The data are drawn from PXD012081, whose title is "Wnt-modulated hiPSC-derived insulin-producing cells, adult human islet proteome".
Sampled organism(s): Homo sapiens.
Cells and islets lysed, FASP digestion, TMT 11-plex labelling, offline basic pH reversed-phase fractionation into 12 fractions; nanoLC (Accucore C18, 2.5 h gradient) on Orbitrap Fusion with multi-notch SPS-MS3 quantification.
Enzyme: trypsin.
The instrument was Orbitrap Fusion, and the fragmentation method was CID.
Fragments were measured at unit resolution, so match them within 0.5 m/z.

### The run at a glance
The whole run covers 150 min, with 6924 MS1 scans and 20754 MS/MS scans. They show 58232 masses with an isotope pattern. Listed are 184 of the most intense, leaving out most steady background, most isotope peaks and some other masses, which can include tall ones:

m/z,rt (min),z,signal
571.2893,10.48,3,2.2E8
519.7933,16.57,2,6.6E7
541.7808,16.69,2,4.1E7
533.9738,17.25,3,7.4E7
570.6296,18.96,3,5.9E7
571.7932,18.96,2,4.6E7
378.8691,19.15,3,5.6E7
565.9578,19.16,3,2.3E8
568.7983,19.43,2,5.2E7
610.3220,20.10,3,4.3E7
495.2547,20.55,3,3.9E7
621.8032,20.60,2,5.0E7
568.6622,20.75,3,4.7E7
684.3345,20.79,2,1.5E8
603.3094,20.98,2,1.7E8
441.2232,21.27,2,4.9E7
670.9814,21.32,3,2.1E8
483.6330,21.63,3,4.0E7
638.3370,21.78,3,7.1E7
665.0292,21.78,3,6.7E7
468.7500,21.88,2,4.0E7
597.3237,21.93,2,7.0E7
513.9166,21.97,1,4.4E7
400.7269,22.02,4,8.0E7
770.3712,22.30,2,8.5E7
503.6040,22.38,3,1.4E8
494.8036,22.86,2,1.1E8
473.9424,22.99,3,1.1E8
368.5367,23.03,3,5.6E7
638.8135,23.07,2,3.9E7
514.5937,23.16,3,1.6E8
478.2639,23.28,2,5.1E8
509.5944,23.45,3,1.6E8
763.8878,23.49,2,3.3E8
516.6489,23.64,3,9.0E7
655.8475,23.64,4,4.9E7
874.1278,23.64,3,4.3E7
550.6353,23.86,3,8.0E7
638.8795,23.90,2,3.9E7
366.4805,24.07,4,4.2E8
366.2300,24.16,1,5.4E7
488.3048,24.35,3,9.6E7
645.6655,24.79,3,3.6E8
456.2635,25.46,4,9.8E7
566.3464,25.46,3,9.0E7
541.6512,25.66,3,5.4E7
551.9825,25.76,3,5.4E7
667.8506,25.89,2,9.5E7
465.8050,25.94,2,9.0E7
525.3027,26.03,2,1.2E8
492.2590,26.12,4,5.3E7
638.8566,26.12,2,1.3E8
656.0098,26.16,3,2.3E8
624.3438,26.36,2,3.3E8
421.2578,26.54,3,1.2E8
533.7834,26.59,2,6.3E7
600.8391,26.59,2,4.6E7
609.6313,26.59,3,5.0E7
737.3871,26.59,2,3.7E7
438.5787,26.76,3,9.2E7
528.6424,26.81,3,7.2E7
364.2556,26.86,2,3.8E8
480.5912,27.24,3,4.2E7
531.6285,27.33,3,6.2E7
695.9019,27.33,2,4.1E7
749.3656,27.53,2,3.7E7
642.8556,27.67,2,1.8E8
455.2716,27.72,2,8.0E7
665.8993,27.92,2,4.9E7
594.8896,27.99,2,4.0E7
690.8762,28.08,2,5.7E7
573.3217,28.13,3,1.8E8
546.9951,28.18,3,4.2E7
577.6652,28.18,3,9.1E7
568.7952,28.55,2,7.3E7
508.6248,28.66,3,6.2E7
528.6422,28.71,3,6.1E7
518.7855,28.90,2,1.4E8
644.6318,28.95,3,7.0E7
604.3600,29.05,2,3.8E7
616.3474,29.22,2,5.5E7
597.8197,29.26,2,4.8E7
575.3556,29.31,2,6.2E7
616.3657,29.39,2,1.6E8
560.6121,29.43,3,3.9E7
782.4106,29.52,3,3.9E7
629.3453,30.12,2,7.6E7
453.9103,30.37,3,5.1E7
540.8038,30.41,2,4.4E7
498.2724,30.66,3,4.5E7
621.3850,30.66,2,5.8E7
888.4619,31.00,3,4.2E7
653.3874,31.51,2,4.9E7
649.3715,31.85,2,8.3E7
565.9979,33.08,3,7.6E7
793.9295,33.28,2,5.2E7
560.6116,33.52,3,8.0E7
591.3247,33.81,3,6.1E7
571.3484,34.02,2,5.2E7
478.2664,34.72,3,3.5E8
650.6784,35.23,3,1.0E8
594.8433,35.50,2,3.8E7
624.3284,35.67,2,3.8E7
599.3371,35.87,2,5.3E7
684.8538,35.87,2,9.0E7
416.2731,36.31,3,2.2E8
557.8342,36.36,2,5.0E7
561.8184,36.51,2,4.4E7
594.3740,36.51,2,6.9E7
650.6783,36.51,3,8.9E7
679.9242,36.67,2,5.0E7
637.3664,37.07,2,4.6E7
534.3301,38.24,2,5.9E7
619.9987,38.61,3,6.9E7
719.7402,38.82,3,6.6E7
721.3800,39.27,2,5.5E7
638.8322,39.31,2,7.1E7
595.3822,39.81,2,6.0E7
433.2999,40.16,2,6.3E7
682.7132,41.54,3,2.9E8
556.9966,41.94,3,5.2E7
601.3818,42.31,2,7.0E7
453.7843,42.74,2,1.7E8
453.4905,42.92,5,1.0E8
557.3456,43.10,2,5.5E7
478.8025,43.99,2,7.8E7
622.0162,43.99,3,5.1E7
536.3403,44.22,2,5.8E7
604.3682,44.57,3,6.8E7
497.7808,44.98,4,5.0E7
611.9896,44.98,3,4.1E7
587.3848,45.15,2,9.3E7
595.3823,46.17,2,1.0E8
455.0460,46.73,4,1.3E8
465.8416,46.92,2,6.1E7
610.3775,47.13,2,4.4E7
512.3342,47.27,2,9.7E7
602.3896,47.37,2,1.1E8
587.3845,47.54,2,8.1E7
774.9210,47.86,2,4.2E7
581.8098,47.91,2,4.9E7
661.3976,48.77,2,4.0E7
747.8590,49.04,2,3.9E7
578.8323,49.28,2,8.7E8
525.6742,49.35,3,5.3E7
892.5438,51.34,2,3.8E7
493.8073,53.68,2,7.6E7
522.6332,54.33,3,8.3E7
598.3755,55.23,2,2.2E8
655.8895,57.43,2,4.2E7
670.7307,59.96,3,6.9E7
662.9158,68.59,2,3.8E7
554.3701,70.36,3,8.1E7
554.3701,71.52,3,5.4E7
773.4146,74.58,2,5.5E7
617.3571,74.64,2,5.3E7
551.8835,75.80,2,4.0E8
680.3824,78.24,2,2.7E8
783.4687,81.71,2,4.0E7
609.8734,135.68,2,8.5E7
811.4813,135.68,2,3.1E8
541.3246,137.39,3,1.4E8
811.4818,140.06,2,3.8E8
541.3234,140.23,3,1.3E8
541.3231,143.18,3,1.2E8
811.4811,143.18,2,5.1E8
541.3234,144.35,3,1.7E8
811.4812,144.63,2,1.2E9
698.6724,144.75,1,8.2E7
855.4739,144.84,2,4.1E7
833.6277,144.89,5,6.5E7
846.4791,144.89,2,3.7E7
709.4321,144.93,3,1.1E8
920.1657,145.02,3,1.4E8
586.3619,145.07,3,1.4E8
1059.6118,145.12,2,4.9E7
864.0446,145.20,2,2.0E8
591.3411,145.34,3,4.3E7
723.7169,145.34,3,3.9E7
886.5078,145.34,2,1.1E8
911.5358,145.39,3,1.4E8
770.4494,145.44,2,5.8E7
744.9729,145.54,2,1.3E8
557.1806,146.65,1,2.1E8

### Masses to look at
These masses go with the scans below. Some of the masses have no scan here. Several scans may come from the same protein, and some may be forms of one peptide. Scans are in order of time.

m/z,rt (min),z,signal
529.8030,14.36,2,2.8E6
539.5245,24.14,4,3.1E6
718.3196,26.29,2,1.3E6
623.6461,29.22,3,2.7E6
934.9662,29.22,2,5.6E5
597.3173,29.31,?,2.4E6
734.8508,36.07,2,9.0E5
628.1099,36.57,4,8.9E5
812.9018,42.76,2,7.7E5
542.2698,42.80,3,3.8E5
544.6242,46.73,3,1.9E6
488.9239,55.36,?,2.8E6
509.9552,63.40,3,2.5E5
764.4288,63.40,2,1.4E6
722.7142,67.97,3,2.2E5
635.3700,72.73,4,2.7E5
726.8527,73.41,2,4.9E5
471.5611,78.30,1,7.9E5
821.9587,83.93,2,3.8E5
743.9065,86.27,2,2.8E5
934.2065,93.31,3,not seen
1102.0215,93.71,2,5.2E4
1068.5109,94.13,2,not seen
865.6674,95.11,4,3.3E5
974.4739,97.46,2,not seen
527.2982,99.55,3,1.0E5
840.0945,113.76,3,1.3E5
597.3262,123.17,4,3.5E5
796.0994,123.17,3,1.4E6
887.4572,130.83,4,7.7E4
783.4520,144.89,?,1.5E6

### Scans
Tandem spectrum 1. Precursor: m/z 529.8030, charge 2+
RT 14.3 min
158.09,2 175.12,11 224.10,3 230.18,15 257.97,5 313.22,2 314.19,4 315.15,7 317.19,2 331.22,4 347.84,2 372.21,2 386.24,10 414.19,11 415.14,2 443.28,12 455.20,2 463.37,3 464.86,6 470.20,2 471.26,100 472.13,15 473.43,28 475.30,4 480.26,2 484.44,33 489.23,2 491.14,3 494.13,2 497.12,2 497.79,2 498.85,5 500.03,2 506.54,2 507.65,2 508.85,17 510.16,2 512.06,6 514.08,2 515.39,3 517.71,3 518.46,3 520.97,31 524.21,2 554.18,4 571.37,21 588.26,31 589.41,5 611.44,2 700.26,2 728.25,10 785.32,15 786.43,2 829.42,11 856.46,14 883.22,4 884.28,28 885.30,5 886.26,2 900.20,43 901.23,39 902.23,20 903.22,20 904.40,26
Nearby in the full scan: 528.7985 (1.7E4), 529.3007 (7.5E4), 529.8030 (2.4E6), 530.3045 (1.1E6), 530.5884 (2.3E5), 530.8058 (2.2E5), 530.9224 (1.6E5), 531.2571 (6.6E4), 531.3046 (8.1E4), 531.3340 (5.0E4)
Peptide call: [Acetyl]-AK[TMT6plex]PC[Carbamidomethyl]GVR
Match confidence: 0.90
From: Proteasome activator complex subunit 2 (PSME2, Q9UL46)
Marked peaks: 471.26 b2 | 520.97 parent-H2O++ | 588.26 y5 | 884.28 b6 | 473.43 y6++ | 472.13 b2 13C | 785.32 b5 | 856.46 a6 | 443.28 a2 | 175.12 y1 | 728.25 b4 | 885.30 b6 13C | 589.41 y5 13C | 331.22 y3 | 314.19 y3-NH3 | 491.14 y4 | 313.22 y3-H2O | 786.43 b5 13C

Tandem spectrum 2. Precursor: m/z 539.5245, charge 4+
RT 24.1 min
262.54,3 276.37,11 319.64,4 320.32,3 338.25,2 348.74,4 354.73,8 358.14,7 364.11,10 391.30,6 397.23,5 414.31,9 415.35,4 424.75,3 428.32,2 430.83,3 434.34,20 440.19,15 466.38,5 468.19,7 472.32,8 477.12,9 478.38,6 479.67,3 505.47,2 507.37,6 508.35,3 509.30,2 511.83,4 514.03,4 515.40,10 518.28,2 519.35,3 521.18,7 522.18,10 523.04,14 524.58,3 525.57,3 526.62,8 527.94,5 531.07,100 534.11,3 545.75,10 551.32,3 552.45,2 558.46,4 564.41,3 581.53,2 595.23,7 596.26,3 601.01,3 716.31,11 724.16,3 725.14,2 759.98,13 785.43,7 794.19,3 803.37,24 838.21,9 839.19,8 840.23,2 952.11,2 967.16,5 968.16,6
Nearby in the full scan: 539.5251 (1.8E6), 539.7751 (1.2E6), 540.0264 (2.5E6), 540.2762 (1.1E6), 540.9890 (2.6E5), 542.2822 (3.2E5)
Peptide call: [TMT6plex]-AIHSSGLGHVENEEQYR
Match confidence: 0.99
From: Arf-GAP with SH3 domain, ANK repeat and PH domain-containing protein 3 (ASAP3, Q8TDY4)
Marked peaks: 803.37 y14++ | 440.19 b11+++ | 276.37 b3++ | 716.31 b12++ or y12++ | 364.11 b9+++ | 545.75 b9++ | 414.31 b2 | 477.12 b8++ | 838.21 y6 | 595.23 y4 | 415.35 b2 13C | 551.32 b3 | 724.16 y5 | 596.26 y4 13C | 338.25 y2 | 725.14 y5 13C

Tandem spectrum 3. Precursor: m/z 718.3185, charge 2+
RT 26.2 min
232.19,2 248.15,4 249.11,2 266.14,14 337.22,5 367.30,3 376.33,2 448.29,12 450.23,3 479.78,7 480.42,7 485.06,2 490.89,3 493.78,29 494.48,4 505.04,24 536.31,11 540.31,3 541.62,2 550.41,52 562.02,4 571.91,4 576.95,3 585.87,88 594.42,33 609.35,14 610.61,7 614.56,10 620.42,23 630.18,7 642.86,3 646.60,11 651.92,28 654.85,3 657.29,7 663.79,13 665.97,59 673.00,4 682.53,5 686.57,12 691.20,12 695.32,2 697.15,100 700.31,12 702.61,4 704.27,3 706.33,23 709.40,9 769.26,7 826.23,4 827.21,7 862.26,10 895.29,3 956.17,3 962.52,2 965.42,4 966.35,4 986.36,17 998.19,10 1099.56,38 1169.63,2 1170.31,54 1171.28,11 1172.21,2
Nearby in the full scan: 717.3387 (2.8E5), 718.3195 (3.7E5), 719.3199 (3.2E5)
Peptide call: [TMT6plex]-HLEC[Carbamidomethyl]GC[Carbamidomethyl]LAC[Carbamidomethyl]S
Match confidence: 0.99
From: Slit homolog 3 protein (SLIT3, O75094)
Marked peaks: 585.87 b8++ | 665.97 b9++ | 1170.31 b8 | 550.41 b7++ | 1099.56 b7 | 493.78 b6++ | 986.36 b6 | 266.14 y2 | 609.35 b3 | 1171.28 b8 13C | 709.40 parent-H2O++ | 769.26 b4 | 480.42 b2 | 827.21 y7 | 337.22 y3 | 826.23 b5 | 248.15 y2-H2O | 367.30 b1 | 450.23 y4

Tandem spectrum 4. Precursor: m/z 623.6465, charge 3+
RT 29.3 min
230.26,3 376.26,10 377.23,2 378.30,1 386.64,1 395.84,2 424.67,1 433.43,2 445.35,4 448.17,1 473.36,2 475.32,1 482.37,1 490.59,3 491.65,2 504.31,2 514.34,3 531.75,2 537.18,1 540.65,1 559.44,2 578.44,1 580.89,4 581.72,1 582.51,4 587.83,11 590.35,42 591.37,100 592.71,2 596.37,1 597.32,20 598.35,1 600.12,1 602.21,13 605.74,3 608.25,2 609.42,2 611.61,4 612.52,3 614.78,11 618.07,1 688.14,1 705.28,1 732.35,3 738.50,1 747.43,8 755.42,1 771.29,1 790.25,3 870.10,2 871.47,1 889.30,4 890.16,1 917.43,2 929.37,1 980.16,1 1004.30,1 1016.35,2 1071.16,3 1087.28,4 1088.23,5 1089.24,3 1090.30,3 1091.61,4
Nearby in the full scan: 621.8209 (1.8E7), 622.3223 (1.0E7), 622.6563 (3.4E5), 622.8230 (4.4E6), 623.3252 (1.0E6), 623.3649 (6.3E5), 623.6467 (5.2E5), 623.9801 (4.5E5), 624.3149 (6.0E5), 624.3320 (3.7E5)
Peptide call: [TMT6plex]-C[Carbamidomethyl]EGTIVDC[Carbamidomethyl]SNQK[TMT6plex]
Match confidence: 0.90
From: Slit homolog 3 protein (SLIT3, O75094)
Marked peaks: 587.83 y8-H2O++ | 376.26 y1 | 747.43 b11++ | 889.30 b6 | 445.35 b6++ | 790.25 b5 | 490.59 y6++ | 504.31 y2 | 377.23 y1 13C | 890.16 b6 13C

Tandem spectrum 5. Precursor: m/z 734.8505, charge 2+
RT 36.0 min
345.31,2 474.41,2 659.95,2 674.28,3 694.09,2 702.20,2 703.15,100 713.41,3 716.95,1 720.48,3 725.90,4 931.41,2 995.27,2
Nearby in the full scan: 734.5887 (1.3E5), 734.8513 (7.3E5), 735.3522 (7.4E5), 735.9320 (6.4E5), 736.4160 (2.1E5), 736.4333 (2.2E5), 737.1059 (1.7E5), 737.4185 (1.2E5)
Peptide call: [TMT6plex]-DEAEM[Oxidation]SSWLR
Match confidence: 0.90
From: Spectrin beta chain, non-erythrocytic 2 (SPTBN2, O15020)
Marked peaks: 725.90 parent-H2O++ | 674.28 b4 | 345.31 b1

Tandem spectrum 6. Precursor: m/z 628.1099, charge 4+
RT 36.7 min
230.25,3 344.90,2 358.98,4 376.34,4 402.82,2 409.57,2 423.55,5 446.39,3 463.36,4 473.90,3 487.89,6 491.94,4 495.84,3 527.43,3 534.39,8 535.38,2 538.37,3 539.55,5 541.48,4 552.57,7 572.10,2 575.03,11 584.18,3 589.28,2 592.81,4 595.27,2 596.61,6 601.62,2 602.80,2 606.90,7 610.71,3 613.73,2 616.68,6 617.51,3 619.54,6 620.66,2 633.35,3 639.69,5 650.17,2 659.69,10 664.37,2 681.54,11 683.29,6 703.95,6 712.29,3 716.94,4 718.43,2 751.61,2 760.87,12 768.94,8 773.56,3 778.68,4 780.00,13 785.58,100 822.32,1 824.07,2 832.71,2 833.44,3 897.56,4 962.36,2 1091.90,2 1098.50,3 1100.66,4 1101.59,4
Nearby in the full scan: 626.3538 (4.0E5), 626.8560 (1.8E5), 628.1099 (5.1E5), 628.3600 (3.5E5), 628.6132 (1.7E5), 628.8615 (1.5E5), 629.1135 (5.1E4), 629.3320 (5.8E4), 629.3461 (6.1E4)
Peptide call: [TMT6plex]-K[TMT6plex]EEEEEEASK[TMT6plex]VASK[TMT6plex]
Match confidence: 0.99
From: Alpha-internexin (INA, Q16352)
Marked peaks: 760.87 b9++ | 681.54 b7++ | 575.03 y7++ | 659.69 b11+++ | 534.39 y3 | 703.95 y9++ | 716.94 b8++ | 897.56 y12++ | 463.36 y2 | 376.34 y1 | 633.35 y4 | 535.38 y3 13C

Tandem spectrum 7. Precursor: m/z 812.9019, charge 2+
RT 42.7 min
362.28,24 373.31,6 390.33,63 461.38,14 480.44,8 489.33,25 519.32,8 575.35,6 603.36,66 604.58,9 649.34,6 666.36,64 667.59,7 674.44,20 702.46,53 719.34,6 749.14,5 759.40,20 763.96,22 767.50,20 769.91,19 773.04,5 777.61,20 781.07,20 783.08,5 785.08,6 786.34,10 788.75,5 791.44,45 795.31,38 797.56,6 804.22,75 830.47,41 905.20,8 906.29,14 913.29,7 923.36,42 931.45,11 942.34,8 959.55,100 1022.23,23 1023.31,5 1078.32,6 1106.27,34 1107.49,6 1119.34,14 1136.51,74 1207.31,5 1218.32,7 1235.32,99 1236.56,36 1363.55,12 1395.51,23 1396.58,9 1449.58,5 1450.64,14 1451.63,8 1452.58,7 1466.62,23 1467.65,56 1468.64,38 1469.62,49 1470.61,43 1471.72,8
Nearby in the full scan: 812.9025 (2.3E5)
Peptide call: [TMT6plex]-C[Carbamidomethyl]VNVQEFEQSR
Match confidence: 0.99
From: Stonin-1 (STON1, Q9Y6Q2)
Marked peaks: 959.55 b6 | 1235.32 y10 or b8 | 804.22 parent-H2O++ | 1136.51 y9 | 603.36 b3 | 666.36 y5 | 390.33 y3 or b1 | 702.46 b4 | 923.36 y7 | 830.47 b5 | 795.31 y6 | 489.33 b2 | 362.28 a1 | 674.44 a4 | 461.38 a2 | 1450.64 b10 | 906.29 y7-NH3 | 1363.55 b9 | 931.45 a6 | 519.32 y4 | 1451.63 b10 13C | 649.34 y5-NH3 | 575.35 a3 | 373.31 y3-NH3

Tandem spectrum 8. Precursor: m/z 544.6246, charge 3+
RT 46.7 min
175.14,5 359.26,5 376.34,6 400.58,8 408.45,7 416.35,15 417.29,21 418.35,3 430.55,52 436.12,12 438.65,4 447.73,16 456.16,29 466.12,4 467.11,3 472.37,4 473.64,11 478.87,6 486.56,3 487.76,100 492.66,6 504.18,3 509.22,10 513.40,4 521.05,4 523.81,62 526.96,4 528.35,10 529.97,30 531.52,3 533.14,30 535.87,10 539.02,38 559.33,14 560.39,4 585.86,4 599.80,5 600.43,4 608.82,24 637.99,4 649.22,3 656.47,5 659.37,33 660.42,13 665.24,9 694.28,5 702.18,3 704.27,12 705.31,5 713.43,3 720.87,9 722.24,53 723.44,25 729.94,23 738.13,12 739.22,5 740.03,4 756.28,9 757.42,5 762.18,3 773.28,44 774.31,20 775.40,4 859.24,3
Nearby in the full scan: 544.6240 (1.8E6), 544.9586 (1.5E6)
Peptide call: [TMT6plex]-ELSYHNLELER
Match confidence: 0.99
From: Protein GREB1 (GREB1, Q4ZG55) (or a close relative)
Marked peaks: 722.24 b4 | 430.55 b5++ | 773.28 y6 | 659.37 y5 | 456.16 y7++ | 417.29 y3 | 774.31 y6 13C | 559.33 b3 | 660.42 y5 13C | 528.35 y8-H2O++ or y4-H2O | 665.24 b9++ | 175.14 y1 | 359.26 b1 | 560.39 b3 13C | 472.37 b2 | 418.35 y3 13C

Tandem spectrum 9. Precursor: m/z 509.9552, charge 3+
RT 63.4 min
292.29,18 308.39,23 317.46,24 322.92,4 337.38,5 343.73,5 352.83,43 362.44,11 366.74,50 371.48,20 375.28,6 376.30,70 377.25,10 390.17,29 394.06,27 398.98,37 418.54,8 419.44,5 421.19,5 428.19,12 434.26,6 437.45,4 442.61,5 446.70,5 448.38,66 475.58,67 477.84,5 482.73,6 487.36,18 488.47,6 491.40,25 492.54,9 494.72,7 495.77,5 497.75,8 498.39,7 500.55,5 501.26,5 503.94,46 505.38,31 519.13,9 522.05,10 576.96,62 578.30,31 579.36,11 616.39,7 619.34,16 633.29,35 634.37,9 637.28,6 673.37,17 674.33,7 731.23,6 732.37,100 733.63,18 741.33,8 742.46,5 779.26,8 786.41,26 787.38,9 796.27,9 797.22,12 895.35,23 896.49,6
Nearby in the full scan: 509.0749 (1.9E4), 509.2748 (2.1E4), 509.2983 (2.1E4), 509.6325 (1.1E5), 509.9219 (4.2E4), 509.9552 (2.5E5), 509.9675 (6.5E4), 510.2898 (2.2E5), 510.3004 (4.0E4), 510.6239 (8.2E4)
Peptide call: [TMT6plex]-LM[Oxidation]EIYQEK[TMT6plex]
Match confidence: 0.99
From: Stalled ribosome sensor GCN1 (GCN1, Q92616)
Marked peaks: 732.37 b4 | 376.30 y1 | 448.38 b5++ | 576.96 b7++ | 366.74 b4++ | 503.94 parent-H2O+++ | 398.98 y4++ | 633.29 y3 | 505.38 y2 | 317.46 y3++ | 895.35 b5 | 487.36 y2-H2O | 619.34 b3 | 377.25 y1 13C | 796.27 y4 | 634.37 y3 13C | 616.39 y3-NH3 | 488.47 y2-H2O 13C | 896.49 b5 13C

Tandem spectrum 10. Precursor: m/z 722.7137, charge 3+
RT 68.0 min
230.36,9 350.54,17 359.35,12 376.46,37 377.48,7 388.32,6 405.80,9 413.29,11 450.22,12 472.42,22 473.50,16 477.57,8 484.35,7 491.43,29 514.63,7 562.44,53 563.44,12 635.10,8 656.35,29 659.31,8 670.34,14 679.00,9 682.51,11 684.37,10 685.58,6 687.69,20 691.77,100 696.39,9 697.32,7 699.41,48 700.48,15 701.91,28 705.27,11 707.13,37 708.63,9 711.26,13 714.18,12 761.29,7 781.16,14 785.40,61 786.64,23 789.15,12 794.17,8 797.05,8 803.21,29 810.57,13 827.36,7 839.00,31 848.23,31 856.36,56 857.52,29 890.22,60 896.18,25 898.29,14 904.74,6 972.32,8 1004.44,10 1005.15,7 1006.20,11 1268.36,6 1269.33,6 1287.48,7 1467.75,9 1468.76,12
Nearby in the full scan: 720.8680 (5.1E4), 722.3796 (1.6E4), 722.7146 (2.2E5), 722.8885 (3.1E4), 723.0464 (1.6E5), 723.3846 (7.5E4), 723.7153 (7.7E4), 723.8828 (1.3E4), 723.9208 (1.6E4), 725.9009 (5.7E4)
Peptide call: [TMT6plex]-EIPTDAPWEAQHADK[TMT6plex]
Match confidence: 0.99
From: Amine oxidase [flavin-containing] A (MAOA, P21397)
Marked peaks: 691.77 y10++ | 785.40 b5 | 856.36 b6 | 562.44 y3 | 699.41 y4 | 376.46 y1 | 848.23 y13++ | 803.21 b12++ | 491.43 y2 | 857.52 b6 13C | 896.18 b14++ | 472.42 b2 | 350.54 y4++ | 700.48 y4 13C | 898.29 y6 | 670.34 b4 or b10++ | 810.57 y5-NH3 | 359.35 b1 or y1-NH3 | 563.44 y3 13C | 682.51 y10-H2O++ or y4-NH3 | 1467.75 b11 | 635.10 b9++ | 477.57 b7++ | 514.63 y7++ | 377.48 y1 13C | 827.36 y5 | 904.74 y14++

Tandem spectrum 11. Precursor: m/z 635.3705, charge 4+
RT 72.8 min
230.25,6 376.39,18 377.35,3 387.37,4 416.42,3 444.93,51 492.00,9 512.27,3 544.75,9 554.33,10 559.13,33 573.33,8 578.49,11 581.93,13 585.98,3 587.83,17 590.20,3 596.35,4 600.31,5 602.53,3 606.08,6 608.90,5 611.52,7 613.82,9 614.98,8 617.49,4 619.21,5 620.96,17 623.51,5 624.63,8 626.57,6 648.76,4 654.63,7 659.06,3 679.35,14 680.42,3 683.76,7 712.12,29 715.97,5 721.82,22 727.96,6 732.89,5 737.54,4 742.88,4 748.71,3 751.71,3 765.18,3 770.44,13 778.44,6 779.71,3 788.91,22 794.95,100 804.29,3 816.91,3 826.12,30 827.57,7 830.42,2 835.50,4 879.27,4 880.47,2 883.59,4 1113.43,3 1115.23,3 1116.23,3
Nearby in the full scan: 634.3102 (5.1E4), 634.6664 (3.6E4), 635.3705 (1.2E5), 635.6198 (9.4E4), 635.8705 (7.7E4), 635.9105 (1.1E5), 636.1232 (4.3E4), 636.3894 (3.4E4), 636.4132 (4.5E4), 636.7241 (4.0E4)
Peptide call: [TMT6plex]-GK[TMT6plex]EDLDK[TMT6plex]WTVTSDK[TMT6plex]
Match confidence: 0.99
From: Complex I intermediate-associated protein 30, mitochondrial (NDUFAF1, Q9Y375)
Marked peaks: 444.93 b4++ | 559.13 b6++ | 826.12 y10++ | 712.12 y8++ | 721.82 b13+++ | 376.39 y1 | 587.83 b9+++ | 620.96 b10+++ | 679.35 y4 | 578.49 y3 | 554.33 b8+++ | 778.44 y5 | 737.54 b7++ | 883.59 y11++ | 377.35 y1 13C | 680.42 y4 13C

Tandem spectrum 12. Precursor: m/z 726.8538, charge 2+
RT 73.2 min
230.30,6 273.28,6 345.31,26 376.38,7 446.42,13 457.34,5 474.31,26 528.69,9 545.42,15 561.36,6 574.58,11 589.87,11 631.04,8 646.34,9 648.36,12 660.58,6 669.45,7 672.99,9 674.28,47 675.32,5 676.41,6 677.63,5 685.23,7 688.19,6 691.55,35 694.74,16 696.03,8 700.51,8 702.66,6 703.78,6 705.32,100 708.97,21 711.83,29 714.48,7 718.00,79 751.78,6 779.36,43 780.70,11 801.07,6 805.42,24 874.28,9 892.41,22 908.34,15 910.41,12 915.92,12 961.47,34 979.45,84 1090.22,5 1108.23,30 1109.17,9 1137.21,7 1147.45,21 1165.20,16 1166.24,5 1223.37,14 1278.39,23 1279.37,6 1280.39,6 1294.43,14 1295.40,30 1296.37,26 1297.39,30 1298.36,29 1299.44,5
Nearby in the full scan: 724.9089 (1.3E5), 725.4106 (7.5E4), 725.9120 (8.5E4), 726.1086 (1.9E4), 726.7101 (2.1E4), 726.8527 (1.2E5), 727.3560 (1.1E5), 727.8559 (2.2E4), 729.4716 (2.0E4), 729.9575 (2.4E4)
Peptide call: [TMT6plex]-DEAEMSSWLR
Match confidence: 0.99
From: Spectrin beta chain, non-erythrocytic 2 (SPTBN2, O15020)
Marked peaks: 979.45 y8 | 718.00 parent-H2O++ | 674.28 b4 | 779.36 y6 | 1108.23 y9 | 474.31 y3 or b2 | 345.31 b1 | 805.42 b5 | 1278.39 b9 | 892.41 b6 | 1147.45 b8-H2O | 545.42 b3 | 908.34 y7 | 648.36 y5 | 1109.17 y9 13C | 646.34 a4 | 874.28 b6-H2O | 1279.37 b9 13C | 561.36 y4 | 675.32 b4 13C

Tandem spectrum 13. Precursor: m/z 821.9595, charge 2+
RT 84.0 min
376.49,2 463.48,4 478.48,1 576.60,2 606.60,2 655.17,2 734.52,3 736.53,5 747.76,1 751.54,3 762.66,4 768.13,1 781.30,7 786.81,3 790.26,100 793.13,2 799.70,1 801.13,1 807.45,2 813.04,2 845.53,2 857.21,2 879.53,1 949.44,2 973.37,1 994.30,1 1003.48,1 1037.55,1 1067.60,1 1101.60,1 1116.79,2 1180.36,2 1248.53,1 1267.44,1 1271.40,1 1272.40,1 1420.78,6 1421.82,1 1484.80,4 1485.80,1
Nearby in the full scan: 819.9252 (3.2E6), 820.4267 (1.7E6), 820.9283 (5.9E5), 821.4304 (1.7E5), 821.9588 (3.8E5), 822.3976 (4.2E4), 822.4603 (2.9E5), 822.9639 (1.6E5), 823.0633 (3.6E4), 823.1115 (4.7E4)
Peptide call: [TMT6plex]-TFQQM[Oxidation]WISK[TMT6plex]
Match confidence: 0.75
From: Actin, cytoplasmic 2 (ACTG1, P63261) (or a close relative), if the peptide is right
Marked peaks: 463.48 y2 | 762.66 y4 | 734.52 b4 | 376.49 y1 | 576.60 y3 | 606.60 b3 | 478.48 b2

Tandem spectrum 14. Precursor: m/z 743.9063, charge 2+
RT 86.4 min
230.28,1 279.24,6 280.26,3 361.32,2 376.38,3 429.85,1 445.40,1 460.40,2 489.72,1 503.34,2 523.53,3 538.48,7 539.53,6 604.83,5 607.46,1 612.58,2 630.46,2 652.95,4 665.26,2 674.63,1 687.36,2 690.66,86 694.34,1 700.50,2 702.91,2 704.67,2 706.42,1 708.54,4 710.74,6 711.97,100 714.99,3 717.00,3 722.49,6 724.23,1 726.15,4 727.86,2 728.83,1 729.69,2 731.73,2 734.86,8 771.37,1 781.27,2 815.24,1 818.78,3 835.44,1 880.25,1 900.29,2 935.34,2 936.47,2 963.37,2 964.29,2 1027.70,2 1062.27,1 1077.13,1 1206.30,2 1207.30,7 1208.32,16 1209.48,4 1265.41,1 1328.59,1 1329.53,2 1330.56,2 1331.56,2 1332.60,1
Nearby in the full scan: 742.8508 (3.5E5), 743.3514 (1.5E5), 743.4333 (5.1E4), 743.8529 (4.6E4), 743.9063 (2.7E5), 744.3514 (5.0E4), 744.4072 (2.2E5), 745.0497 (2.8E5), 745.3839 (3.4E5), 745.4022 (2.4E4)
Peptide call: [TMT6plex]-MVM[Oxidation]VEEFK[TMT6plex]
Match confidence: 0.90
From: Poly(A) polymerase alpha (PAPOLA, P51003)
Marked peaks: 734.86 parent-H2O++ | 523.53 y2 | 376.38 y1 | 1027.70 y6 | 460.40 b2

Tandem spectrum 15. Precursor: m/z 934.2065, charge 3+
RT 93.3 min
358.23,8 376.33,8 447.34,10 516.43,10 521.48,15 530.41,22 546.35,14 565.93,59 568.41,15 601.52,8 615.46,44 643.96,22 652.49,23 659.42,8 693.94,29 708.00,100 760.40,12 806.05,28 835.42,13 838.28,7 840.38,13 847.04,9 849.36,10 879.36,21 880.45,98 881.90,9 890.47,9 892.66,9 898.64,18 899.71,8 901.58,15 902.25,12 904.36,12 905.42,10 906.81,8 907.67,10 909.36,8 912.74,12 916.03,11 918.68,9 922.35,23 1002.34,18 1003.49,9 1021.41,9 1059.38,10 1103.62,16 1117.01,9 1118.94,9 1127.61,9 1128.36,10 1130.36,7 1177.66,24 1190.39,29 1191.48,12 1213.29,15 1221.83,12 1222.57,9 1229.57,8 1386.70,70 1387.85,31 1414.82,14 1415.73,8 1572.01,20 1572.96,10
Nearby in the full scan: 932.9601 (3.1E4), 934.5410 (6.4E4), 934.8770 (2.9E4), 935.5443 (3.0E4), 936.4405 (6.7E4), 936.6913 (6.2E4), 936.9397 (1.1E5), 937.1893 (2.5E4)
Peptide call: [TMT6plex]-QPIPVASHAVGQPVSTGGQTLVAK[TMT6plex]
Match confidence: 0.99
From: Myocardin-related transcription factor B (MRTFB, Q9ULH7)
Marked peaks: 708.00 b12++ | 1386.70 y12 | 565.93 b9++ | 615.46 b10++ | 1387.85 y12 13C | 693.94 y12++ | 806.05 b14++ | 1177.66 b22++ | 922.35 b7 | 530.41 b8++ | 643.96 b11++ | 1572.01 y14 | 1002.34 y8 | 1103.62 y9 | 1213.29 b23++ or y23-H2O++ | 568.41 b3 | 1414.82 b12 | 546.35 y3 | 835.42 b6 | 760.40 y5 | 447.34 y2 | 1128.36 b21++ | 1572.96 y14 13C | 849.36 b15++ | 1021.41 b19++ | 1117.01 y21++ | 1003.49 y8 13C | 1222.57 y23++ | 1229.57 b10 | 358.23 b1 | 376.33 y1 | 659.42 y4 | 1415.73 b12 13C

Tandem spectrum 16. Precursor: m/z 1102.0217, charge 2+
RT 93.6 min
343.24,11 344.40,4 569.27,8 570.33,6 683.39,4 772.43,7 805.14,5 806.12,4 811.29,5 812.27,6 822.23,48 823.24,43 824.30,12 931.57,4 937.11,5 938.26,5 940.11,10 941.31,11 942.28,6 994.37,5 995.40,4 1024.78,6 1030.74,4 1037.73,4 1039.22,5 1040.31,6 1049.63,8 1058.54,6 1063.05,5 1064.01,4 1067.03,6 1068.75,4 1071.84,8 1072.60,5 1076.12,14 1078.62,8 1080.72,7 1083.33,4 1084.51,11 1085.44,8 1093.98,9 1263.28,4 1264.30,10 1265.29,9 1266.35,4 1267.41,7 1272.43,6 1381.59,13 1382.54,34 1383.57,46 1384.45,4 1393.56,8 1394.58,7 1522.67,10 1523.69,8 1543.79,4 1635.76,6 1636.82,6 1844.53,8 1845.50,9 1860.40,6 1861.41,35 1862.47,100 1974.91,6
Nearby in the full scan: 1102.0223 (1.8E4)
Peptide call: [TMT6plex]-LPEIEEYYDGNTSSNSR
Match confidence: 0.90
From: ATP-dependent RNA helicase DDX50 (DDX50, Q9BQ39)
Marked peaks: 822.23 y8 | 1381.59 b9 | 343.24 b1 | 940.11 b6 | 1093.98 parent-NH3++ | 569.27 b3 | 1635.76 b12-H2O | 1636.82 b12-H2O 13C | 805.14 y8-NH3 | 811.29 b5 | 1263.28 y11 | 1083.33 y10-NH3

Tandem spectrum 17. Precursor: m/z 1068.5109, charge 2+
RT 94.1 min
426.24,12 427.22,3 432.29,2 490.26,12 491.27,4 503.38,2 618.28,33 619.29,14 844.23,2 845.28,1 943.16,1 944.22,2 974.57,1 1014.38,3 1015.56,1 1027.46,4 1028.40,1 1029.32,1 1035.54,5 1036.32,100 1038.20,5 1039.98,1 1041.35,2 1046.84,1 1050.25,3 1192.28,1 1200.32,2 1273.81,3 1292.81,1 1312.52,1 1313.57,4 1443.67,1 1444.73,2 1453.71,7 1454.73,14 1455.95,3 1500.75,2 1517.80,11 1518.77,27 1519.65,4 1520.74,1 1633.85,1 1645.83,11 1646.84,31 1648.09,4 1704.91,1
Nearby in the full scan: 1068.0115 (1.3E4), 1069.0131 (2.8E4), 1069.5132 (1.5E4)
Peptide call: none found

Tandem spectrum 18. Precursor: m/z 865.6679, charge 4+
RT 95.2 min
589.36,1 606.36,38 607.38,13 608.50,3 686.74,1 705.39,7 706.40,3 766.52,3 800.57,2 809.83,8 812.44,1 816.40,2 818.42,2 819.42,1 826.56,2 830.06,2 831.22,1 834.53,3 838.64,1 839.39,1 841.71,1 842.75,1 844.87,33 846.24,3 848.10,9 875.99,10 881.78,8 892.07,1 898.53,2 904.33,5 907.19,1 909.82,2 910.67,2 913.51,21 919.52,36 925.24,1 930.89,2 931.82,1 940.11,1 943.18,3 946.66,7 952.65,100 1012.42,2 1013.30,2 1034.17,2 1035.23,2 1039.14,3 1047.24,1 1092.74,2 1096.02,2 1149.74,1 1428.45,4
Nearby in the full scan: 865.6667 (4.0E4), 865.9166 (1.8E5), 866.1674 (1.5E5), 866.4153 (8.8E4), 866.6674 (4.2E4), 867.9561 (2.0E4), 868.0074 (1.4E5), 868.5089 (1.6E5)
Peptide call: [TMT6plex]-M[Oxidation]K[TMT6plex]PTHTM[Oxidation]VNC[Carbamidomethyl]WFC[Carbamidomethyl]NQDTLVPYGNR
Match confidence: 0.98
From: Transmembrane protein 201 (TMEM201, Q5SNT2)
Marked peaks: 606.36 y5 | 919.52 y8 | 913.51 b18-H2O+++ or b18-NH3+++ | 607.38 y5 13C | 848.10 b16+++ | 809.83 b15+++ | 881.78 b17+++ | 705.39 y6 | 846.24 b10++ | 1039.14 b21+++ | 1012.42 b12++

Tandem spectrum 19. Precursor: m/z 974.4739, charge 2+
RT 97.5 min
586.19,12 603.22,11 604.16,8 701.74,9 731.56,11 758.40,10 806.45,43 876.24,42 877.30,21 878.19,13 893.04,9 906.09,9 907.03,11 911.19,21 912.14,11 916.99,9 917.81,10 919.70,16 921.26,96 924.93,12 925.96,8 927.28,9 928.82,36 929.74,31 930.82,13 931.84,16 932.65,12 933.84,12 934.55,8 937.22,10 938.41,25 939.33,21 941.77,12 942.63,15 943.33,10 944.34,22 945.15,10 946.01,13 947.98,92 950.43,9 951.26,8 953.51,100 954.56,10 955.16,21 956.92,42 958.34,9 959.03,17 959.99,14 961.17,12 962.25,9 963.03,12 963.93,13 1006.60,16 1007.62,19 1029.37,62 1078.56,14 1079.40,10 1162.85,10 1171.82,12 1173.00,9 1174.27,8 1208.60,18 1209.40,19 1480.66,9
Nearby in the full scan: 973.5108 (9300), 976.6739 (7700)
Peptide call: no confident match

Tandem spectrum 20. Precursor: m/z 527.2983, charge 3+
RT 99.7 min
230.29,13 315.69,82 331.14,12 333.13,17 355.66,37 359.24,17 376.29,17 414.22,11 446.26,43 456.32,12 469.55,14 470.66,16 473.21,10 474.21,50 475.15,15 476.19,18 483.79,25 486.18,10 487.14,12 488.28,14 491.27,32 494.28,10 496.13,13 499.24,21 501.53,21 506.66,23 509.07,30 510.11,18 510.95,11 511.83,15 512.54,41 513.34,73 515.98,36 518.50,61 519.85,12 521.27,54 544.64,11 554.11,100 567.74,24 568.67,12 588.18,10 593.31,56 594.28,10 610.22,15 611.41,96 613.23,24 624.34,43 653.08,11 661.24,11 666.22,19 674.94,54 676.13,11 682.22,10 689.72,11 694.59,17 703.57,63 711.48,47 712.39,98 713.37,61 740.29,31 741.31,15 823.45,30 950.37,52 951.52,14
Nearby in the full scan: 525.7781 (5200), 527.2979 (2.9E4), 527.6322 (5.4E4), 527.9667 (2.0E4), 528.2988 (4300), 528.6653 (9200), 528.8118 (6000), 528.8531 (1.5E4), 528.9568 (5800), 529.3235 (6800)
Peptide call: [TMT6plex]-EDRPLFFLTGR
Match confidence: 0.99
From: Protein GREB1 (GREB1, Q4ZG55)
Marked peaks: 554.11 y9++ | 611.41 y10++ | 315.69 b3++ | 703.57 b10++ | 593.31 y5 | 521.27 parent-H2O+++ | 674.94 b9++ | 950.37 y8 | 474.21 b2 | 624.34 b8++ | 446.26 y4 | 740.29 y6 | 567.74 b7++ | 359.24 b1 | 333.13 y3 | 741.31 y6 13C | 475.15 b2 13C | 951.52 y8 13C | 331.14 a1 | 594.28 y5 13C | 494.28 b6++

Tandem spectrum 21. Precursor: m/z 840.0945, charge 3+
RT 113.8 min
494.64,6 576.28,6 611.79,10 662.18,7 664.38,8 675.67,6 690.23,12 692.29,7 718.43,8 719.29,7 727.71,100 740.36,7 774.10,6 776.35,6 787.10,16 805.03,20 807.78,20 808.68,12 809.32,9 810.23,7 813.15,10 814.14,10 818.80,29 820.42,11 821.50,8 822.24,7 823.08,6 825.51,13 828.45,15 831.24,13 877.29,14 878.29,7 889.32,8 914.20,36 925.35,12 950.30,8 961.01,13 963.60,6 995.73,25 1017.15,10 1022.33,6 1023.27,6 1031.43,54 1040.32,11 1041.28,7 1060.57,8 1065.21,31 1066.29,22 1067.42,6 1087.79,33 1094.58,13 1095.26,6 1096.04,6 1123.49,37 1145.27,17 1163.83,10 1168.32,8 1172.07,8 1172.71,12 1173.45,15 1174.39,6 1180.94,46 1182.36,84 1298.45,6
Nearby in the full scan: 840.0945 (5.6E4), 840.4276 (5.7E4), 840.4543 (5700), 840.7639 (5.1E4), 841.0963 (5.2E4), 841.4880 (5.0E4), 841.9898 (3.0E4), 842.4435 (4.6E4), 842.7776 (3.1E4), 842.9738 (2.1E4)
Peptide call: [TMT6plex]-TMNNFLDREQYGQYALAVR
Match confidence: 0.99
From: Desmoglein-1 (DSG1, Q02413), a common contaminant
Marked peaks: 727.71 y12++ | 1031.43 b15++ | 1123.49 b17++ | 914.20 b13++ | 1087.79 b16++ | 1065.21 b7 | 995.73 b14++ | 1066.29 b7 13C | 877.29 y8 | 1094.58 y18++ | 690.23 b4 | 1172.71 b18++ | 820.42 y7 | 1040.32 y9 | 809.32 a5 | 950.30 b6 | 1168.32 y10 | 1041.28 y9 13C | 878.29 y8 13C | 692.29 y6 | 675.67 b9++

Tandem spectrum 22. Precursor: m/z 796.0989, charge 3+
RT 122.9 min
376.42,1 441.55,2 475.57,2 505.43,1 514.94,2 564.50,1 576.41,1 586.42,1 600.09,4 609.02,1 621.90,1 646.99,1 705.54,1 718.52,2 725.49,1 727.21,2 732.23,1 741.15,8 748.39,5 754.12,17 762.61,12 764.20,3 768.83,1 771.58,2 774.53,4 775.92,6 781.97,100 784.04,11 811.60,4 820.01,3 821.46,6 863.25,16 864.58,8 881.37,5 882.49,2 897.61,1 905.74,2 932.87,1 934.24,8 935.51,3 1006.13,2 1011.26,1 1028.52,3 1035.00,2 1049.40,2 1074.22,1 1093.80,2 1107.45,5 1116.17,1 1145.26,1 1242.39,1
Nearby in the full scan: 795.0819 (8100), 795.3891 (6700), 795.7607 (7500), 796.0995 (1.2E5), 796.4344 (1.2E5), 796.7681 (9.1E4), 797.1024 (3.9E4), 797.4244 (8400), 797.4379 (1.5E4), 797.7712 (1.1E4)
Peptide call: [TMT6plex]-AGFAGDDAPR[Deamidated]AVFPSIVGRPR
Match confidence: 0.85
From: Actin, cytoplasmic 2 (ACTG1, P63261) (or a close relative)
Marked peaks: 754.12 y14-NH3++ | 863.25 b7 | 762.61 y14++ | 784.04 y7 | 934.24 b8 | 881.37 y8 | 748.39 b6 | 600.09 y11++ | 1028.52 y9 | 820.01 y15++ | 905.74 y17++ | 882.49 y8 13C

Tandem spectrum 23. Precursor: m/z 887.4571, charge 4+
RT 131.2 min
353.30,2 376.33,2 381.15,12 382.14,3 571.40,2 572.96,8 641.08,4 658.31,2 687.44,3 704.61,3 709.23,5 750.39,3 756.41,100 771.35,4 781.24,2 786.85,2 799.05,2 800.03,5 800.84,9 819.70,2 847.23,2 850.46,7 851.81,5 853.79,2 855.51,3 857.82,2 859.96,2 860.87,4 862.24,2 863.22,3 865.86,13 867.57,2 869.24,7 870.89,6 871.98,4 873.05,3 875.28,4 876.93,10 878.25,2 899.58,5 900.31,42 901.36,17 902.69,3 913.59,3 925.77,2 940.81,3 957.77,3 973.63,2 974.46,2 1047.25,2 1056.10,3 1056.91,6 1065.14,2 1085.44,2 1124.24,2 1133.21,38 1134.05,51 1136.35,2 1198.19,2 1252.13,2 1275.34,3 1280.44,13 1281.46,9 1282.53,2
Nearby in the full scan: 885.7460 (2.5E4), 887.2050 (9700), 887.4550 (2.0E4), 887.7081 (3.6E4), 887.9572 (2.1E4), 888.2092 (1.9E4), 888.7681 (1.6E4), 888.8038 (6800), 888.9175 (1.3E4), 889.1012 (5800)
Peptide call: none found

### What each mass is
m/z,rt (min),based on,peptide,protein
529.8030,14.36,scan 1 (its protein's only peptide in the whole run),[Acetyl]-AK[TMT6plex]PC[Carbamidomethyl]GVR,PSME2 (rests on one peptide)
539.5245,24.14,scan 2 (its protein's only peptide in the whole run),[TMT6plex]-AIHSSGLGHVENEEQYR,ASAP3 (rests on one peptide)
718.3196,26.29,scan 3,[TMT6plex]-HLEC[Carbamidomethyl]GC[Carbamidomethyl]LAC[Carbamidomethyl]S,SLIT3
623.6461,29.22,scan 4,[TMT6plex]-C[Carbamidomethyl]EGTIVDC[Carbamidomethyl]SNQK[TMT6plex],SLIT3
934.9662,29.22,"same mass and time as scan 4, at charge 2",[TMT6plex]-C[Carbamidomethyl]EGTIVDC[Carbamidomethyl]SNQK[TMT6plex],SLIT3
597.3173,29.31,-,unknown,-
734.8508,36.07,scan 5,[TMT6plex]-DEAEM[Oxidation]SSWLR,SPTBN2
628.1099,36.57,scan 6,[TMT6plex]-K[TMT6plex]EEEEEEASK[TMT6plex]VASK[TMT6plex],INA
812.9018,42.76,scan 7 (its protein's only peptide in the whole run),[TMT6plex]-C[Carbamidomethyl]VNVQEFEQSR,STON1 (rests on one peptide)
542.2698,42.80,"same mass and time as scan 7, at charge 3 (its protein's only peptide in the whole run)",[TMT6plex]-C[Carbamidomethyl]VNVQEFEQSR,STON1 (rests on one peptide)
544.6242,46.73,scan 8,[TMT6plex]-ELSYHNLELER,GREB1 (or a close relative)
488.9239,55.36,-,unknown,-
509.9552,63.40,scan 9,[TMT6plex]-LM[Oxidation]EIYQEK[TMT6plex],GCN1
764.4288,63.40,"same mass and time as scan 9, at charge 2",[TMT6plex]-LM[Oxidation]EIYQEK[TMT6plex],GCN1
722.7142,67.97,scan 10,[TMT6plex]-EIPTDAPWEAQHADK[TMT6plex],MAOA
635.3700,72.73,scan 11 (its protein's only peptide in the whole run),[TMT6plex]-GK[TMT6plex]EDLDK[TMT6plex]WTVTSDK[TMT6plex],NDUFAF1 (rests on one peptide)
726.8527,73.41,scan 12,[TMT6plex]-DEAEMSSWLR,SPTBN2
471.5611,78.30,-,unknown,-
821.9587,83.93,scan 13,[TMT6plex]-TFQQM[Oxidation]WISK[TMT6plex] (uncertain),"ACTG1 (or a close relative), if the peptide is right"
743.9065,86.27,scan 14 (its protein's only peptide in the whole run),[TMT6plex]-MVM[Oxidation]VEEFK[TMT6plex],PAPOLA (rests on one peptide)
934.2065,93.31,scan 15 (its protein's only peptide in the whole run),[TMT6plex]-QPIPVASHAVGQPVSTGGQTLVAK[TMT6plex],MRTFB (rests on one peptide)
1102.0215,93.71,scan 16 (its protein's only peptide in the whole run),[TMT6plex]-LPEIEEYYDGNTSSNSR,DDX50 (rests on one peptide)
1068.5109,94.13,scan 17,unknown,-
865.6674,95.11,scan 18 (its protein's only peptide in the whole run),[TMT6plex]-M[Oxidation]K[TMT6plex]PTHTM[Oxidation]VNC[Carbamidomethyl]WFC[Carbamidomethyl]NQDTLVPYGNR,TMEM201 (rests on one peptide)
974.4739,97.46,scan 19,unknown,-
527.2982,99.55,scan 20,[TMT6plex]-EDRPLFFLTGR,GREB1
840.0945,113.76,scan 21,[TMT6plex]-TMNNFLDREQYGQYALAVR,"DSG1, a contaminant"
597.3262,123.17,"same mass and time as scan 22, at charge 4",[TMT6plex]-AGFAGDDAPR[Deamidated]AVFPSIVGRPR,ACTG1 (or a close relative)
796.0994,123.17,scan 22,[TMT6plex]-AGFAGDDAPR[Deamidated]AVFPSIVGRPR,ACTG1 (or a close relative)
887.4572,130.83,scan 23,unknown,-
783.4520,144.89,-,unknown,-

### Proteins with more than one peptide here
- Scans 3 and 4: 2 peptides of Slit homolog 3 protein (SLIT3, O75094). These scans cover residues 511-522 and 1514-1523 of its 1523 residues.
- Scans 8 and 20: 2 peptides of Protein GREB1 (GREB1, Q4ZG55). These scans cover residues 1614-1624 and 1937-1947 of its 1949 residues. 1 of the peptides could also come from a close relative.